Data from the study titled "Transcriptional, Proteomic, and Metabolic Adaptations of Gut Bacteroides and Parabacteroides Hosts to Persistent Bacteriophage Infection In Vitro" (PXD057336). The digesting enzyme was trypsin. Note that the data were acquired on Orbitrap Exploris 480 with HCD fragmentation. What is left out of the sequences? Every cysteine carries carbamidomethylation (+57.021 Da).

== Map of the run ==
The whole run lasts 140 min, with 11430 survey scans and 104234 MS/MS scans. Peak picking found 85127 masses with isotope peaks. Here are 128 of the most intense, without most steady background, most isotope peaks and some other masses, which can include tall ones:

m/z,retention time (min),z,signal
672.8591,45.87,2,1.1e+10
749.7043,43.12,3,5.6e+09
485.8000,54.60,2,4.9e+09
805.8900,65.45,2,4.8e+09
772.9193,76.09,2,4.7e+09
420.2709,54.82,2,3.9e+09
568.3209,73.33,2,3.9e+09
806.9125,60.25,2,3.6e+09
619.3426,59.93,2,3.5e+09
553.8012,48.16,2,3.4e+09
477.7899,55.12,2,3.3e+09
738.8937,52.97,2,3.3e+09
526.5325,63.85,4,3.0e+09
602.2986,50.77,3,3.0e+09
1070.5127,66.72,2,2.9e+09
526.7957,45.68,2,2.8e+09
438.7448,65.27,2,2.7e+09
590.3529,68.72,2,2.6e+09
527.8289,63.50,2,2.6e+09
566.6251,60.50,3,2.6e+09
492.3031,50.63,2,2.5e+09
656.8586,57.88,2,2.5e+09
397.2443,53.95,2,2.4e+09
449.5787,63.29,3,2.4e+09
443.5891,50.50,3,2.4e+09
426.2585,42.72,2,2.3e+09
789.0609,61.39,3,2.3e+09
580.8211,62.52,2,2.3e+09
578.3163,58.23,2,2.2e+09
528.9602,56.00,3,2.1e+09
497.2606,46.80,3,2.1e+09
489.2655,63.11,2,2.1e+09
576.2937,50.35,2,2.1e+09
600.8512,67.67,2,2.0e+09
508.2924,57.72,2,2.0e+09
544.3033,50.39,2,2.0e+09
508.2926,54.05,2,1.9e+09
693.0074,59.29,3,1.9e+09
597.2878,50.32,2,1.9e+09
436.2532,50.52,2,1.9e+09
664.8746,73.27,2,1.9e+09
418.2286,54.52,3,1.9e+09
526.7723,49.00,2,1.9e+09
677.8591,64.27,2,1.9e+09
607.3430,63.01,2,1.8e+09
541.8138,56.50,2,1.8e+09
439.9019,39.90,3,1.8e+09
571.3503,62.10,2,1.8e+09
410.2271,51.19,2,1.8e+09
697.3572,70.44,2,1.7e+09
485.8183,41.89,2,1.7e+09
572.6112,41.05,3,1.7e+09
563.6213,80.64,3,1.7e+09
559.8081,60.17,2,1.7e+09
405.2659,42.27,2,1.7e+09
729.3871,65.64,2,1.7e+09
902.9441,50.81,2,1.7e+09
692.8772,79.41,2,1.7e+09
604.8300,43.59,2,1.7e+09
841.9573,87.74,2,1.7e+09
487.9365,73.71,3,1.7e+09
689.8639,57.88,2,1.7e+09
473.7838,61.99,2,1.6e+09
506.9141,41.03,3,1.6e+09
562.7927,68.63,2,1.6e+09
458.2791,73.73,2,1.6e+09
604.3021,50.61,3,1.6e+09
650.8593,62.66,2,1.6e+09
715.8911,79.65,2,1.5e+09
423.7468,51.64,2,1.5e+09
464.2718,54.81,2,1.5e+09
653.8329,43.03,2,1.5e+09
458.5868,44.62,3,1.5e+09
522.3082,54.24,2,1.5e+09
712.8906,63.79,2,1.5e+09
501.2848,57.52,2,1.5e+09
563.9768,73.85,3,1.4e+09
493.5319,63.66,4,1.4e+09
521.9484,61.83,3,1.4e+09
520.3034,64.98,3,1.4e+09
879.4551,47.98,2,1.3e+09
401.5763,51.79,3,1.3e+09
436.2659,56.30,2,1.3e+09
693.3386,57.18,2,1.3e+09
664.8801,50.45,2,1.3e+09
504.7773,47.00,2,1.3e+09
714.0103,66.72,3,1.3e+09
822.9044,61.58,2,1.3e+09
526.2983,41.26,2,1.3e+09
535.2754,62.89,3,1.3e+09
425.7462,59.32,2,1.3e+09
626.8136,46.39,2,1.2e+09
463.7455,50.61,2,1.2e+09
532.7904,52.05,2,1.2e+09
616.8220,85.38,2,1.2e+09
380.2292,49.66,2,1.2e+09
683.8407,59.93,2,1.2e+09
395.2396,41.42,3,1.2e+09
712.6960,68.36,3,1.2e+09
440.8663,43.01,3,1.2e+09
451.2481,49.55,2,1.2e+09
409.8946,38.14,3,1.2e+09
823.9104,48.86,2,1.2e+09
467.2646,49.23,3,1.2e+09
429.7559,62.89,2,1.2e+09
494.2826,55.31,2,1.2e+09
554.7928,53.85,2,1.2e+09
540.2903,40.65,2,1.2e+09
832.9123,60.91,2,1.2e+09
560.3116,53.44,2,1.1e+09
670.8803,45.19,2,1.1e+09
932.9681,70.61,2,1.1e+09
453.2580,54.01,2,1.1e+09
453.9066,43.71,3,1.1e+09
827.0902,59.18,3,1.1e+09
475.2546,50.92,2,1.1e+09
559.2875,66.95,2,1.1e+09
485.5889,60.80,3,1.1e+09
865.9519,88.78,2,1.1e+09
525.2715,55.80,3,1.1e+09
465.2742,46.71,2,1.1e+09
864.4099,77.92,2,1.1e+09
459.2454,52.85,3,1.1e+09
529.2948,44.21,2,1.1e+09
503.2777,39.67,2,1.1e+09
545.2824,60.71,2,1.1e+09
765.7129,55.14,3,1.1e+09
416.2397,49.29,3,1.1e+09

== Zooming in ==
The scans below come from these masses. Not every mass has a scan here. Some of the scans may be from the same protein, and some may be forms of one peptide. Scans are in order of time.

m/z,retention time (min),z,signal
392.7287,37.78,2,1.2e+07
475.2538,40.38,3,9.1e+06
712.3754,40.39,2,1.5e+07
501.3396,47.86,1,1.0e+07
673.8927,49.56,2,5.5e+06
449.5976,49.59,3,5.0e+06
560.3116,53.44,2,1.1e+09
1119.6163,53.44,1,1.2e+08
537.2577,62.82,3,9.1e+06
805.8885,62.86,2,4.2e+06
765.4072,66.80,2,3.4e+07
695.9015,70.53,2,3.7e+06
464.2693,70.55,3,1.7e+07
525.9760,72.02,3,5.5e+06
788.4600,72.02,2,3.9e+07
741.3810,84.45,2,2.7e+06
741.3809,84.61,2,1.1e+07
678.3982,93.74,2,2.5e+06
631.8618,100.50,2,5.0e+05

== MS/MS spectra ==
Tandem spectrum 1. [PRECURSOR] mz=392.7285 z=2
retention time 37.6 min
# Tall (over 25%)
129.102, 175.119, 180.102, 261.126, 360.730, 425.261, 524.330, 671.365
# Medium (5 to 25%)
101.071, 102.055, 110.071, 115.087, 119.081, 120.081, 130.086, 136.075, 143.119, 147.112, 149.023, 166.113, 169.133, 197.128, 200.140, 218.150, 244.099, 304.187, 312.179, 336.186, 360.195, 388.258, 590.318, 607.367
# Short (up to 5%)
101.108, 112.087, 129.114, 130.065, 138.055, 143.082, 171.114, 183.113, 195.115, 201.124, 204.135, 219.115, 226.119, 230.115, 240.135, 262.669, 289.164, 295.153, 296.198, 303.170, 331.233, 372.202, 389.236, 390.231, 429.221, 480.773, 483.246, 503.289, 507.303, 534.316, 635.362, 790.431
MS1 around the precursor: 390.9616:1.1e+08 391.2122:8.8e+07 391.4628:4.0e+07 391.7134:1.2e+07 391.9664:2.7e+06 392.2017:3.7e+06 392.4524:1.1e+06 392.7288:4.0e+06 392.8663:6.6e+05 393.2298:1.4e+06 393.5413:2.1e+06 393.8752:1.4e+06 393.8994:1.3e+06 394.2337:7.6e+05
Shortlist: no confident match

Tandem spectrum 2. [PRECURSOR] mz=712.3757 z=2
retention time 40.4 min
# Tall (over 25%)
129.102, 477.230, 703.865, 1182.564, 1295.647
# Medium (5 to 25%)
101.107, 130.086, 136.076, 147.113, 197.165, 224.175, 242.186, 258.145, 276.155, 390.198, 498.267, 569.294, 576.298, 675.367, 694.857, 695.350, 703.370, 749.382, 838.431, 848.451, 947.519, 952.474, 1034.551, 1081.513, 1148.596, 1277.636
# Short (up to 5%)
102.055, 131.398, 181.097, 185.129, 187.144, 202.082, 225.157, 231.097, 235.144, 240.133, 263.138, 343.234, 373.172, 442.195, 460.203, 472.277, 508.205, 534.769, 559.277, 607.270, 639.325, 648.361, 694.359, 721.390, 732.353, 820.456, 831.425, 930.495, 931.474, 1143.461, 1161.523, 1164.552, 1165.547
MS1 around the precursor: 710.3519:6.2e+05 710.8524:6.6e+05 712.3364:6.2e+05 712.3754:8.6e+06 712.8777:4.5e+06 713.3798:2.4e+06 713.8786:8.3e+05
Shortlist:
  KLTENYVVSNEK (99%)
Fragment assignments: 129.102 [y1-H2O+], 1182.564 [y10+], 703.865 [parent-NH3++], 477.230 [y4+], 1295.647 [y11+], 703.370 [parent-H2O++], 576.298 [y5+], 147.113 [y1+], 952.474 [y8+], 947.519 [b8+], 675.367 [y6+], 242.186 [b2+], 848.451 [b7+], 1081.513 [y9+], 838.431 [y7+], 1277.636 [b11+], 390.198 [y3+], 101.107 [a1+], 276.155 [y2+], 130.086 [y1-NH3+], 136.076 [immonium Y], 749.382 [b6+], 258.145 [y2-H2O+], 1034.551 [b9+], 1148.596 [b10+], 224.175 [b2-H2O+], 569.294 [b5-NH3+], 460.203 [y4-NH3+], 343.234 [b3+], 1165.547 [y10-NH3+], 102.055 [immonium E], 1164.552 [y10-H2O+], 373.172 [y3-NH3+], 831.425 [b7-NH3+], 235.144 [internal YV-CO], 472.277 [b4+], 930.495 [b8-NH3+], 732.353 [b6-NH3+], 820.456 [a7+], 225.157 [b2-NH3+], 639.325 [b11++], 508.205 [internal TENY], 202.082 [internal SN], 231.097 [internal TE], 263.138 [internal YV], 721.390 [a6+], 559.277 [y5-NH3+]

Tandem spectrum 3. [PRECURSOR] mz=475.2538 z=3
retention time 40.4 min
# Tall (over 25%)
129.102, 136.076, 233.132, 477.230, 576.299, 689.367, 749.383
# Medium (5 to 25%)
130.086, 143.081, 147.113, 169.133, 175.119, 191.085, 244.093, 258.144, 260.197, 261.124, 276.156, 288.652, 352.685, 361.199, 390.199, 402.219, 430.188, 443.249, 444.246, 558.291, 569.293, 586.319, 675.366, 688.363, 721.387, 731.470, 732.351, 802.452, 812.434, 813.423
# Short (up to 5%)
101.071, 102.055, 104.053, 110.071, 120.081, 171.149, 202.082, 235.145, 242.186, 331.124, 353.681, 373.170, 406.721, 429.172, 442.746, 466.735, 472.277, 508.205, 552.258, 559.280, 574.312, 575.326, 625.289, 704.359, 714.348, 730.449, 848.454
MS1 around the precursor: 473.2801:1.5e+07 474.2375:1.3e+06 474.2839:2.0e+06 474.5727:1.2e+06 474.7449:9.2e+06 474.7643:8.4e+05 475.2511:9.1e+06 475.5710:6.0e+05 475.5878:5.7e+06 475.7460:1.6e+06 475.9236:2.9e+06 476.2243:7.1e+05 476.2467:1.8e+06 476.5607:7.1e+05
Same neutral mass as scan 2, at another charge and at about the same time. Recurring here: scan 2's b6+, b7+, y1+, y2+, y3+, y4+, y5+ and y6+.
Shortlist:
  KLTENYVVSNEK (99%)
Fragment assignments: 136.076 [immonium Y], 576.299 [y5+], 477.230 [y4+], 749.383 [b6+], 129.102 [y1-H2O+], 569.293 [b5-NH3+], 147.113 [y1+], 586.319 [b5+], 675.366 [y6+], 732.351 [b6-NH3+], 390.199 [y3+], 130.086 [y1-NH3+], 276.156 [y2+], 721.387 [a6+], 244.093 [internal EN], 288.652 [y5++], 258.144 [y2-H2O+], 558.291 [y5-H2O+], 848.454 [b7+], 472.277 [b4+], 508.205 [internal TENY], 102.055 [immonium E], 331.124 [internal SNE], 373.170 [y3-NH3+], 202.082 [internal SN], 242.186 [b2+]

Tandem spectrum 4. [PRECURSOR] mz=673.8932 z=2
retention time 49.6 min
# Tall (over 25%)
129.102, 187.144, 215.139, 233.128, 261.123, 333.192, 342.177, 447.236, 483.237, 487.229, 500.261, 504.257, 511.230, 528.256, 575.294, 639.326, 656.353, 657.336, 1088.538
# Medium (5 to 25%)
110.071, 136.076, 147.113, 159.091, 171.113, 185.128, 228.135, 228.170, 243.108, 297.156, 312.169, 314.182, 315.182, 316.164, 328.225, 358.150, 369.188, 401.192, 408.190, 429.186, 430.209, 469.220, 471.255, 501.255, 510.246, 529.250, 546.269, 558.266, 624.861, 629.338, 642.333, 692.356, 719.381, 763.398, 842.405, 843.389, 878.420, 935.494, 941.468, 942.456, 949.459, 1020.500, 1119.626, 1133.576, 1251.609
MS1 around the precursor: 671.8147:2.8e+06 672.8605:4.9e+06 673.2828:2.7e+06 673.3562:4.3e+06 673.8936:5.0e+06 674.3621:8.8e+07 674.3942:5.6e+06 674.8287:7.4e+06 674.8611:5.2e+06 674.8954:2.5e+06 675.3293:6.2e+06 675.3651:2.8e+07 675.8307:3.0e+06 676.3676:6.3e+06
Shortlist:
  VKAIQNISFQAK (90%)
Fragment assignments: 129.102 [y1-H2O+], 147.113 [y1+], 1119.626 [y10+], 935.494 [y8+], 228.170 [b2+]

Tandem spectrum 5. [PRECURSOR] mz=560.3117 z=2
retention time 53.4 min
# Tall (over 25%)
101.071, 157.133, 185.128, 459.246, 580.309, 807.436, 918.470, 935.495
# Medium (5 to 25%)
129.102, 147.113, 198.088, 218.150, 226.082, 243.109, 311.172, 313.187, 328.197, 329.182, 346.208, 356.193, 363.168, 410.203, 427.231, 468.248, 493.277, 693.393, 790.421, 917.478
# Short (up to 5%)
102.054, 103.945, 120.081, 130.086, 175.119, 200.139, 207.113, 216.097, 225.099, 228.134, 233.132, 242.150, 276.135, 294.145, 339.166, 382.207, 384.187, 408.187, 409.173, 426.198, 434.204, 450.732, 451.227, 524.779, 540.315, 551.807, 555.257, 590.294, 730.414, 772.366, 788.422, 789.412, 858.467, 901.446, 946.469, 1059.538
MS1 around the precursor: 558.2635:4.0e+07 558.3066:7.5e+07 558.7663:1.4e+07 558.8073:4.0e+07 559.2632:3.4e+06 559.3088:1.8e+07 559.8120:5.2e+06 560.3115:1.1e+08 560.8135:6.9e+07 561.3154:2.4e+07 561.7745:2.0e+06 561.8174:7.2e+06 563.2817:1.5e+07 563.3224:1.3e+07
Shortlist:
  AIQNISFQAK (99%)
Fragment assignments: 157.133 [a2+], 580.309 [y5+], 807.436 [y7+], 459.246 [y8-H2O++], 935.495 [y8+], 101.071 [immonium Q], 918.470 [y8-NH3+], 185.128 [b2+], 693.393 [y6+], 493.277 [y4+], 218.150 [y2+], 243.109 [internal QN], 346.208 [y3+], 313.187 [b3+], 147.113 [y1+], 427.231 [b4+], 129.102 [y1-H2O+], 329.182 [y3-NH3+], 917.478 [y8-H2O+], 328.197 [y3-H2O+], 363.168 [internal SFQ], 410.203 [b4-NH3+], 468.248 [y8++], 356.193 [internal IQN], 540.315 [b5+], 228.134 [internal NI], 200.139 [y2-H2O+], 242.150 [internal IQ], 120.081 [immonium F], 434.204 [internal SFQA], 130.086 [y1-NH3+], 276.135 [internal FQ]

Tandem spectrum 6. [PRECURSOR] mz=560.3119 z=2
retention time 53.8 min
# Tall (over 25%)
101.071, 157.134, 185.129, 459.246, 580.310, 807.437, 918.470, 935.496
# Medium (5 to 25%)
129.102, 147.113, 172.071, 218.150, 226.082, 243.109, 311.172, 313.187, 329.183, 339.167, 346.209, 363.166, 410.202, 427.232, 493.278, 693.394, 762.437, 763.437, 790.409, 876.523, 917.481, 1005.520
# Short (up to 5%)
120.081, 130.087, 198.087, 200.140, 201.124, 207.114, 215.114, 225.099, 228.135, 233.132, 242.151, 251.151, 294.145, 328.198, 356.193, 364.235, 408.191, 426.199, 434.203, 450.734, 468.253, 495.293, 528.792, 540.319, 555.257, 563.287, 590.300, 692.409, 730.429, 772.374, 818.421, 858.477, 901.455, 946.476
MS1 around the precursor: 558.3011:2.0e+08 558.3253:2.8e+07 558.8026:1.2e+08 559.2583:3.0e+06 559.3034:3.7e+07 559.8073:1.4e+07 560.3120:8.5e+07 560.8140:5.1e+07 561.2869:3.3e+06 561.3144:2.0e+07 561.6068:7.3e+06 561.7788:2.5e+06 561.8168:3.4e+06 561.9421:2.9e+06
Same precursor as scan 5 and at about the same time. Recurring here: scan 5's y2+, y3+, y4+, y5+, y6+, y7+, y8+ and y8++.
Shortlist:
  AIQNISFQAK (99%)
Fragment assignments: 157.134 [a2+], 580.310 [y5+], 101.071 [immonium Q], 807.437 [y7+], 935.496 [y8+], 459.246 [y8-H2O++], 918.470 [y8-NH3+], 185.129 [b2+], 243.109 [internal QN], 693.394 [y6+], 493.278 [y4+], 218.150 [y2+], 346.209 [y3+], 313.187 [b3+], 147.113 [y1+], 129.102 [y1-H2O+], 427.232 [b4+], 329.183 [y3-NH3+], 917.481 [y8-H2O+], 363.166 [internal SFQ], 790.409 [y7-NH3+], 410.202 [b4-NH3+], 356.193 [internal IQN], 468.253 [y8++], 540.319 [b5+], 328.198 [y3-H2O+], 242.151 [internal IQ], 130.087 [y1-NH3+], 228.135 [internal NI], 120.081 [immonium F], 200.140 [y2-H2O+], 201.124 [y2-NH3+], 215.114 [internal QN-CO], 434.203 [internal SFQA], 563.287 [y5-NH3+]

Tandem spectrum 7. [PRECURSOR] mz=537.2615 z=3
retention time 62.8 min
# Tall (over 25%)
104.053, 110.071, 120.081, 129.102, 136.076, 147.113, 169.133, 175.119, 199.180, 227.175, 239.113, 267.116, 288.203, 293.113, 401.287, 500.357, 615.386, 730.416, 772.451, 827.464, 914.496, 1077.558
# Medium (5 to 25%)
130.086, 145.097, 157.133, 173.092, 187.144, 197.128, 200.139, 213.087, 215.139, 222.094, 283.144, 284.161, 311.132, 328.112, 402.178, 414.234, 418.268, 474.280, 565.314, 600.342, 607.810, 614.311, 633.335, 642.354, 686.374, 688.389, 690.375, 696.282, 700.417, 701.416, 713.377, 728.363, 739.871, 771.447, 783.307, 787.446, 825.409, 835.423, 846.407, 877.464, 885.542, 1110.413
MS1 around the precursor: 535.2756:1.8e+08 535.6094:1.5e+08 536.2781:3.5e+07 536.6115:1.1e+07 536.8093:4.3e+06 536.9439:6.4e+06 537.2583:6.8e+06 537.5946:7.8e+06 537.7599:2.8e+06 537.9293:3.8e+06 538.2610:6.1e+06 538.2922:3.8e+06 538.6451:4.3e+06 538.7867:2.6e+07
Shortlist:
  MYTHYSPDDVILR (99%)
Fragment assignments: 136.076 [immonium Y], 104.053 [immonium M], 401.287 [y3+], 110.071 [immonium H], 615.386 [y5+], 267.116 [b4++], 827.464 [y7+], 175.119 [y1+], 500.357 [y4+], 730.416 [y6+], 1077.558 [y9+], 288.203 [y2+], 239.113 [internal TH], 914.496 [y8+], 199.180 [internal IL-CO], 227.175 [internal IL], 783.307 [b6+], 414.234 [y7++], 1110.413 [b9+], 402.178 [internal YTH], 607.810 [y10++], 213.087 [internal PD], 713.377 [y6-NH3+], 739.871 [y12++], 328.112 [internal PDD], 696.282 [b5+]

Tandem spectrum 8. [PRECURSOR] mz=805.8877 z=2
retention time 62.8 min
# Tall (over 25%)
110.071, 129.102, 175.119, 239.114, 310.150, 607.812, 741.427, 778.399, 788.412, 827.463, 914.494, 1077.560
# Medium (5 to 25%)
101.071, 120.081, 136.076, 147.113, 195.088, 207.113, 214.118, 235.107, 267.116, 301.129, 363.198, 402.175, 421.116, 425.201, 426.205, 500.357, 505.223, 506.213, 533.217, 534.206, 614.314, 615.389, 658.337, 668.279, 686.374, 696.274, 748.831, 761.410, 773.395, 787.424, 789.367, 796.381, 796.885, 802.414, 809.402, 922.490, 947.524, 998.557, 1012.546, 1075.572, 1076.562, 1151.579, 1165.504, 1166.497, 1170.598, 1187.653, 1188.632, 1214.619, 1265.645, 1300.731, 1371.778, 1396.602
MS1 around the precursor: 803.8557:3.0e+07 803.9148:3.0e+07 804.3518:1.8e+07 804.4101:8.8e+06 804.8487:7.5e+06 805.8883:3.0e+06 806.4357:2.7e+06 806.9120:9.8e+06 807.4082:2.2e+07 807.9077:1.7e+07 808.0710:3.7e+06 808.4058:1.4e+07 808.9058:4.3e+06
Shortlist:
  MYTHYSPDDVILR via the M+1 peak (99%)
Fragment assignments: 1077.560 [y9+], 914.494 [y8+], 110.071 [immonium H], 827.463 [y7+], 607.812 [y10++], 175.119 [y1+], 796.885 [parent-H2O++ iso1], 796.381 [parent-H2O++], 136.076 [immonium Y], 658.337 [y11++], 533.217 [b4+], 696.274 [b5+], 500.357 [y4+], 267.116 [a2+], 1214.619 [y10+], 505.223 [a4+], 615.389 [y5+], 402.175 [internal YTH]

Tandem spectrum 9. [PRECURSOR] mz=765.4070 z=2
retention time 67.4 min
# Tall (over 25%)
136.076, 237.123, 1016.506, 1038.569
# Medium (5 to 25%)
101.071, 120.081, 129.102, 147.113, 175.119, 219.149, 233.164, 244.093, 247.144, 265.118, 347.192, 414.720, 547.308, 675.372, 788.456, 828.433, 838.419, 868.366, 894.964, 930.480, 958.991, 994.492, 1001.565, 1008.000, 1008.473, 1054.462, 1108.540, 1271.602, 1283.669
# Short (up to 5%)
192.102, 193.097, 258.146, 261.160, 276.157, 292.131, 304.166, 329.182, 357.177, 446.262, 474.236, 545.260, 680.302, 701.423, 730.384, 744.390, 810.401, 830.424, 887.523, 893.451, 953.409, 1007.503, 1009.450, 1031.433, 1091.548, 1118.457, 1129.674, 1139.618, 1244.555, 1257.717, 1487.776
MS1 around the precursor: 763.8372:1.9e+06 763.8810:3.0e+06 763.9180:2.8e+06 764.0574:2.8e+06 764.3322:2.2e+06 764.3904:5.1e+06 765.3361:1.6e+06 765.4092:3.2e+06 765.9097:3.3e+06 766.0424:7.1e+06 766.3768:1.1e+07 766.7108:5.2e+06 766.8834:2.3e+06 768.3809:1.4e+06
Shortlist:
  FVGSTPLPGALNNSR (90%)
Fragment assignments: 1038.569 [y10+], 828.433 [y8+], 120.081 [immonium F], 219.149 [a2+], 1283.669 [y13+], 247.144 [b2+], 414.720 [y8++], 175.119 [y1+], 304.166 [b3+], 1139.618 [y11+], 474.236 [b5-H2O+]

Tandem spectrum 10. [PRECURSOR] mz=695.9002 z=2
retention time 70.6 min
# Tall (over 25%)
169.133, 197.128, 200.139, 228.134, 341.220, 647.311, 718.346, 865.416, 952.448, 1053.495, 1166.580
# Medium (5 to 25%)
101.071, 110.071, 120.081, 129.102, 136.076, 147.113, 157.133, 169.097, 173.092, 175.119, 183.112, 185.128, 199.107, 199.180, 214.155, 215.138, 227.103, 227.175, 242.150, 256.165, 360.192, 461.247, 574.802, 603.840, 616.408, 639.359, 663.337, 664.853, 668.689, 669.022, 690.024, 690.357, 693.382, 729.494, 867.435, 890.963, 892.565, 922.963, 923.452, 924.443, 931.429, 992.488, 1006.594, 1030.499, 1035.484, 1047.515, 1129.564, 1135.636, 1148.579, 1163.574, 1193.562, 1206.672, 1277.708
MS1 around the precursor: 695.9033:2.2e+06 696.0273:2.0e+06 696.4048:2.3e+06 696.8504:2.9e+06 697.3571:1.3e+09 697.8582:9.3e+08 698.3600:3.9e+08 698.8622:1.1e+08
Shortlist:
  IAAENYILDKLK (99%)
Fragment assignments: 185.128 [b2+], 1206.672 [y10+], 129.102 [y1-H2O+], 157.133 [a2+], 639.359 [y11++], 1006.594 [y8+], 603.840 [y10++], 136.076 [immonium Y], 729.494 [y6+], 147.113 [y1+], 1135.636 [y9+], 616.408 [y5+], 256.165 [b3+], 1277.708 [y11+]

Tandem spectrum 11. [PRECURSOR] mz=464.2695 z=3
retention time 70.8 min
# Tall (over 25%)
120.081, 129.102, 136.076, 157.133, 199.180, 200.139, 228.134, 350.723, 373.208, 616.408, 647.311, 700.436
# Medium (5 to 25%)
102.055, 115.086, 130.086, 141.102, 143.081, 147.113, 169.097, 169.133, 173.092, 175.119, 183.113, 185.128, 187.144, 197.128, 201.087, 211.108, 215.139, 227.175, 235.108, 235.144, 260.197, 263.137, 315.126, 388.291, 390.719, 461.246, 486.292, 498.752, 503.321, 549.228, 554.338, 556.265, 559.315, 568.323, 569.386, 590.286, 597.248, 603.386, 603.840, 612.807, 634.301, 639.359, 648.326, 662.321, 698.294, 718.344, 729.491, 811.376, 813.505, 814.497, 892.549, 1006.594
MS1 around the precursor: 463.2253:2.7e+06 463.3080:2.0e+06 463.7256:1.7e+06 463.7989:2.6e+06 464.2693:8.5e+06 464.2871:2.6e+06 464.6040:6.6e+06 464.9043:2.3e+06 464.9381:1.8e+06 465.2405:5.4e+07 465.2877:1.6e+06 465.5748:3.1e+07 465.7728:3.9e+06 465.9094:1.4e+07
Same neutral mass as scan 10, at another charge and at about the same time. The peaks in common include that scan's b2+, y1+, y5+, y6+, y8+, y10++ and y11++.
Shortlist:
  IAAENYILDKLK (99%)
Fragment assignments: 129.102 [y1-H2O+], 616.408 [y5+], 136.076 [immonium Y], 157.133 [a2+], 147.113 [y1+], 639.359 [y11++], 729.491 [y6+], 185.128 [b2+], 102.055 [immonium E], 603.840 [y10++], 503.321 [y4+], 1006.594 [y8+], 892.549 [y7+], 260.197 [y2+], 130.086 [y1-NH3+], 662.321 [b6+], 486.292 [y4-NH3+], 568.323 [y9++], 388.291 [y3+], 559.315 [y9-H2O++]
Probably co-isolated: NLLTSFAGESQAR (3+), giving 175.119 [y1+], 228.134 [b2+], 461.246 [y4+], 590.286 [y5+], 647.311 [y6+], 718.344 [y7+]

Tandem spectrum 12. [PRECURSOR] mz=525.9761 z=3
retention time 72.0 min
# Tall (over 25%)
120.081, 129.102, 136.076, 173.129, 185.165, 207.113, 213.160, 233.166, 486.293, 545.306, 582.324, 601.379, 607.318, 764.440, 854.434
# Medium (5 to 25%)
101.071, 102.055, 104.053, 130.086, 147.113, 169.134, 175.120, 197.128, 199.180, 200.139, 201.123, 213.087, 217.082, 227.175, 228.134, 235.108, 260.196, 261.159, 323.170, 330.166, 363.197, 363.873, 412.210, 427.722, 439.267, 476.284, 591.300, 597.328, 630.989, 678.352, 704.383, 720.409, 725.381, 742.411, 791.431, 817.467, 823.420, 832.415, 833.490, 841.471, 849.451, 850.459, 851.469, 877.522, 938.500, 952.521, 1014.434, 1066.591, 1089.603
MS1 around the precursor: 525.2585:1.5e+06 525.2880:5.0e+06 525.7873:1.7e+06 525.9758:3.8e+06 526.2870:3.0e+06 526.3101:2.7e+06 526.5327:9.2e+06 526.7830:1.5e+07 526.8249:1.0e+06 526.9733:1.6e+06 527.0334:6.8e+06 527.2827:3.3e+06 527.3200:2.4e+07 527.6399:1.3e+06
Shortlist:
  IVISPPQVQQPEIK (99%)
Fragment assignments: 185.165 [a2+], 582.324 [y10++], 213.160 [b2+], 129.102 [y1-H2O+], 486.293 [y4+], 678.352 [internal PPQVQQ], 147.113 [y1+], 742.411 [y6+], 841.471 [y7+], 101.071 [immonium Q], 323.170 [internal PPQ], 363.197 [y6-NH3++], 952.521 [y8-NH3+], 725.381 [y6-NH3+], 260.196 [y2+], 130.086 [y1-NH3+], 102.055 [immonium E], 597.328 [y5-NH3+], 1066.591 [y9+]
Probably co-isolated: VINLDKDSEPDIYNAIKR (4+), giving 175.120 [y1+], 601.379 [y5+], 764.440 [y6+], 877.522 [y7+], 1089.603 [y9+]

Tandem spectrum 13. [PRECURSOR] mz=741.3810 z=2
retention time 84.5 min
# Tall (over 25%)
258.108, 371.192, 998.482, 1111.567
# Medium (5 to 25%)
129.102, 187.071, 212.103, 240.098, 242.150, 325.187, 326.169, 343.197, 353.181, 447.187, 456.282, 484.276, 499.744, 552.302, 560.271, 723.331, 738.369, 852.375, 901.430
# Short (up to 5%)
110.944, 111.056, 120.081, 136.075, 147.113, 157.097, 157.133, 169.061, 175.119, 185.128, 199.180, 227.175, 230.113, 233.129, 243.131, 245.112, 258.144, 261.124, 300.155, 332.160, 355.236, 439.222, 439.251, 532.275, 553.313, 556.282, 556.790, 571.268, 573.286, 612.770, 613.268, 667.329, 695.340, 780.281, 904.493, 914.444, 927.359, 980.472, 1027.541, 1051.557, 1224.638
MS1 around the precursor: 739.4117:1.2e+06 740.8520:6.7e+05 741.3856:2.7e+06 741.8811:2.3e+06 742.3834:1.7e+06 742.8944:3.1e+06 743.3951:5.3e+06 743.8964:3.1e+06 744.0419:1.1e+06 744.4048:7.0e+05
Shortlist:
  EGAILPYADLYEK (50%)
  EGAILPYADIYEK (50%)
The sequence fits with Ile and with Leu.
Fragment assignments (best match): 998.482 [y8+], 258.108 [b3+], 371.192 [b4+], 1111.567 [y9+], 343.197 [a4+], 353.181 [b4-H2O+], 187.071 [b2+], 499.744 [y8++], 456.282 [a5+], 129.102 [y1-H2O+], 447.187 [internal PYAD], 738.369 [y6+], 723.331 [internal PYADLY], 242.150 [internal GAI], 552.302 [y4+], 240.098 [b3-H2O+], 560.271 [internal PYADL], 901.430 [y7+], 484.276 [b5+], 300.155 [internal ADL], 667.329 [y5+], 157.133 [internal AI-CO], 147.113 [y1+], 136.075 [immonium Y], 439.222 [y3+], 980.472 [y8-H2O+], 355.236 [internal GAIL], 230.113 [a3+], 258.144 [y2-H2O+], 169.061 [b2-H2O+], 185.128 [internal AI], 332.160 [internal PYA], 199.180 [internal IL-CO], 233.129 [internal PY-CO], 556.282 [y9++], 227.175 [internal IL], 261.124 [internal PY]

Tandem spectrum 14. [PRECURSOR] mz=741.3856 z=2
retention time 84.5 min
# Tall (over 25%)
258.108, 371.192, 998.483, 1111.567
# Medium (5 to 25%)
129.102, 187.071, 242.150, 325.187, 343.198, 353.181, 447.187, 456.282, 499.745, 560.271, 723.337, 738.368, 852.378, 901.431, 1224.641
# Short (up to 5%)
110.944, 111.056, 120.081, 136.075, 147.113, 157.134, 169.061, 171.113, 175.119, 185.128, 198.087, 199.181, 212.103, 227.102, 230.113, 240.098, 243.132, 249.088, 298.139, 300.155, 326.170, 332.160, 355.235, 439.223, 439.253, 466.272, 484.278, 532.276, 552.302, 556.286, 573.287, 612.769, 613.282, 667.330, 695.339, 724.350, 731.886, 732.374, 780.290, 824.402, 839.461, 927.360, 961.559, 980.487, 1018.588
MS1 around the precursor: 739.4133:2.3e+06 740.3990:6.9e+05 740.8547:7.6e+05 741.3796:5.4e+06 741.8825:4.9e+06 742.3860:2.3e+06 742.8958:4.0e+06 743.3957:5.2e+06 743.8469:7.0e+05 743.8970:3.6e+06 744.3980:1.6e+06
Shortlist:
  EGAILPYADLYEK (45%)
  EGAILPYADIYEK (45%)
The sequence fits with Ile and with Leu.
Fragment assignments (best match): 998.483 [y8+], 258.108 [b3+], 1111.567 [y9+], 371.192 [b4+], 343.198 [a4+], 353.181 [b4-H2O+], 499.745 [y8++], 187.071 [b2+], 456.282 [a5+], 1224.641 [y10+], 738.368 [y6+], 901.431 [y7+], 723.337 [internal PYADLY], 560.271 [internal PYADL], 447.187 [internal PYAD], 129.102 [y1-H2O+], 242.150 [internal GAI], 240.098 [b3-H2O+], 552.302 [y4+], 300.155 [internal ADL], 484.278 [b5+], 147.113 [y1+], 157.134 [internal AI-CO], 667.330 [y5+], 230.113 [a3+], 136.075 [immonium Y], 556.286 [y9++], 355.235 [internal GAIL], 439.223 [y3+], 169.061 [b2-H2O+], 185.128 [internal AI], 332.160 [internal PYA], 732.374 [parent-H2O++]

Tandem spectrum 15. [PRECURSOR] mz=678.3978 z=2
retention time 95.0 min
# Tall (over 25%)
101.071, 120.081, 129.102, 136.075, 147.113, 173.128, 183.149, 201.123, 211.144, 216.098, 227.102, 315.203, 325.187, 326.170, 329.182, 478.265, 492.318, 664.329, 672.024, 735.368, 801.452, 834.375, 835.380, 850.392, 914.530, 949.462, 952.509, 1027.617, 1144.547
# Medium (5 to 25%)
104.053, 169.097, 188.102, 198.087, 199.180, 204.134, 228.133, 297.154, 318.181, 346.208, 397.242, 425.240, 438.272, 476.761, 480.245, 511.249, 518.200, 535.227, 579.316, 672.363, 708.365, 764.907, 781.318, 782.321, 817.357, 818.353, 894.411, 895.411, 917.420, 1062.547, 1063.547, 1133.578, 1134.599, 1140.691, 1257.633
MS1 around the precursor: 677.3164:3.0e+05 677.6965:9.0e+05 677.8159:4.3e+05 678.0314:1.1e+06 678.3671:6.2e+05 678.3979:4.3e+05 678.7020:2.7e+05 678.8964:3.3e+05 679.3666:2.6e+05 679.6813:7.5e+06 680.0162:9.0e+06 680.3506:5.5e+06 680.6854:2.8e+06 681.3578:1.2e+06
Shortlist:
  TNLILDNLIAAGK (99%)
Fragment assignments: 216.098 [b2+], 914.530 [y9+], 329.182 [b3+], 129.102 [y1-H2O+], 147.113 [y1+], 1027.617 [y10+], 801.452 [y8+], 425.240 [b4-NH3+], 204.134 [y2+], 1140.691 [y11+], 198.087 [b2-H2O+], 188.102 [a2+], 346.208 [y4+]
Probably co-isolated: QSVVDKIQALVDAGEYPAK (3+), giving 315.203 [y3+], 478.265 [y4+], 664.329 [y6+], 735.368 [y7+], 850.392 [y8+], 949.462 [y9+], 1062.547 [y10+], 1133.578 [y11+]

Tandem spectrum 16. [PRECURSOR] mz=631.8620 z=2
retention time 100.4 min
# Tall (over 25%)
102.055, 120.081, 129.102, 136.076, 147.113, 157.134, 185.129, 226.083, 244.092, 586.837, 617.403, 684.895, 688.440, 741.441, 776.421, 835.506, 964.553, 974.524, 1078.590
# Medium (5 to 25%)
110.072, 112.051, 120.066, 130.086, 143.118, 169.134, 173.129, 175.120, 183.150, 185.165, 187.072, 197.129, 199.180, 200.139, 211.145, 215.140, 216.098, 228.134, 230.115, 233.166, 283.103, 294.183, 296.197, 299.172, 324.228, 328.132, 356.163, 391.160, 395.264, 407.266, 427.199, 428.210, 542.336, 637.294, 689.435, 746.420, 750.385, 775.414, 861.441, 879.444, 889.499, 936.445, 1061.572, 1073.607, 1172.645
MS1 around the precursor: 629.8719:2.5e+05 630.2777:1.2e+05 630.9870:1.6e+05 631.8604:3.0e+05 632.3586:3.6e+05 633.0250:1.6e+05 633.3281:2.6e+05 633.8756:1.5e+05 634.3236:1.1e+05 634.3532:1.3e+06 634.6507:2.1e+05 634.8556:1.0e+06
Shortlist:
  ALNEFAPLLFK (99%)
Fragment assignments: 157.134 [a2+], 835.506 [y7+], 617.403 [y5+], 688.440 [y6+], 120.081 [immonium F], 129.102 [y1-H2O+], 185.129 [b2+], 102.055 [immonium E], 1078.590 [y9+], 147.113 [y1+], 964.553 [y8+], 299.172 [b3+], 294.183 [y2+], 407.266 [y3+], 395.264 [internal APLL], 130.086 [y1-NH3+], 324.228 [internal PLL], 1061.572 [y9-NH3+], 391.160 [internal NEF], 428.210 [b4+]

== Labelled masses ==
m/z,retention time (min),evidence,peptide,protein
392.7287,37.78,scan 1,unknown,-
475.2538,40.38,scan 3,KLTENYVVSNEK,"dTDP-glucose 4,6-dehydratase (A0A6N2RPX8)"
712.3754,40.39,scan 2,KLTENYVVSNEK,"dTDP-glucose 4,6-dehydratase (A0A6N2RPX8)"
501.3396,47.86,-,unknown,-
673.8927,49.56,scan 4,VKAIQNISFQAK,Protein FixA (A0A415AL61)
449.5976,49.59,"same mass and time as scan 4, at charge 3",VKAIQNISFQAK,Protein FixA (A0A415AL61)
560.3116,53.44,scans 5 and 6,AIQNISFQAK,Protein FixA (A0A415AL61)
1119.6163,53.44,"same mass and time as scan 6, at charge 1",AIQNISFQAK,Protein FixA (A0A415AL61)
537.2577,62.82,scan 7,MYTHYSPDDVILR,SbsA Ig-like domain-containing protein (A0AAQ0LSP5)
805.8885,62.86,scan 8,MYTHYSPDDVILR via the M+1 peak,SbsA Ig-like domain-containing protein (A0AAQ0LSP5)
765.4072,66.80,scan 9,FVGSTPLPGALNNSR,SbsA Ig-like domain-containing protein (A0AAQ0LSP5)
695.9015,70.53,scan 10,IAAENYILDKLK,"dTDP-glucose 4,6-dehydratase (A0A6N2RPX8)"
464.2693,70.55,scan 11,IAAENYILDKLK,"dTDP-glucose 4,6-dehydratase (A0A6N2RPX8)"
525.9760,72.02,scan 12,IVISPPQVQQPEIK,SbsA Ig-like domain-containing protein (A0AAQ0LSP5)
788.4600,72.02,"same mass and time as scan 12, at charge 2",IVISPPQVQQPEIK,SbsA Ig-like domain-containing protein (A0AAQ0LSP5)
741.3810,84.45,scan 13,EGAILPYADLYEK (I or L uncertain),Protein FixA (A0A415AL61)
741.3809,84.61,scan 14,EGAILPYADLYEK (I or L uncertain),Protein FixA (A0A415AL61)
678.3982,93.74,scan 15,TNLILDNLIAAGK,Carbohydrate acetyl esterase/feruloyl esterase (A0A6N2WPH9)
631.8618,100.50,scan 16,ALNEFAPLLFK,Carbohydrate acetyl esterase/feruloyl esterase (A0A6N2WPH9)

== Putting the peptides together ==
- Scans 2, 3, 10 and 11: 2 peptides of dTDP-glucose 4,6-dehydratase (rfbB_1, A0A6N2RPX8, Bacteroides intestinalis). These scans cover residues 141-152 and 287-298 of its 325 residues.
- Scans 4, 5, 6, 13 and 14: 3 peptides of Protein FixA (DWX27_14175, A0A415AL61, Bacteroides intestinalis). These scans cover residues 218-230 and 260-271 of its 297 residues.
- Scans 7, 8, 9 and 12: 3 peptides of SbsA Ig-like domain-containing protein (DWX27_01795, A0AAQ0LSP5, Bacteroides intestinalis). These scans cover residues 39-53, 73-86 and 252-264 of its 640 residues.
- Scans 15 and 16: 2 peptides of Carbohydrate acetyl esterase/feruloyl esterase (axe1-6A_5, A0A6N2WPH9, Bacteroides intestinalis). These scans cover residues 196-208 and 372-382 of its 382 residues.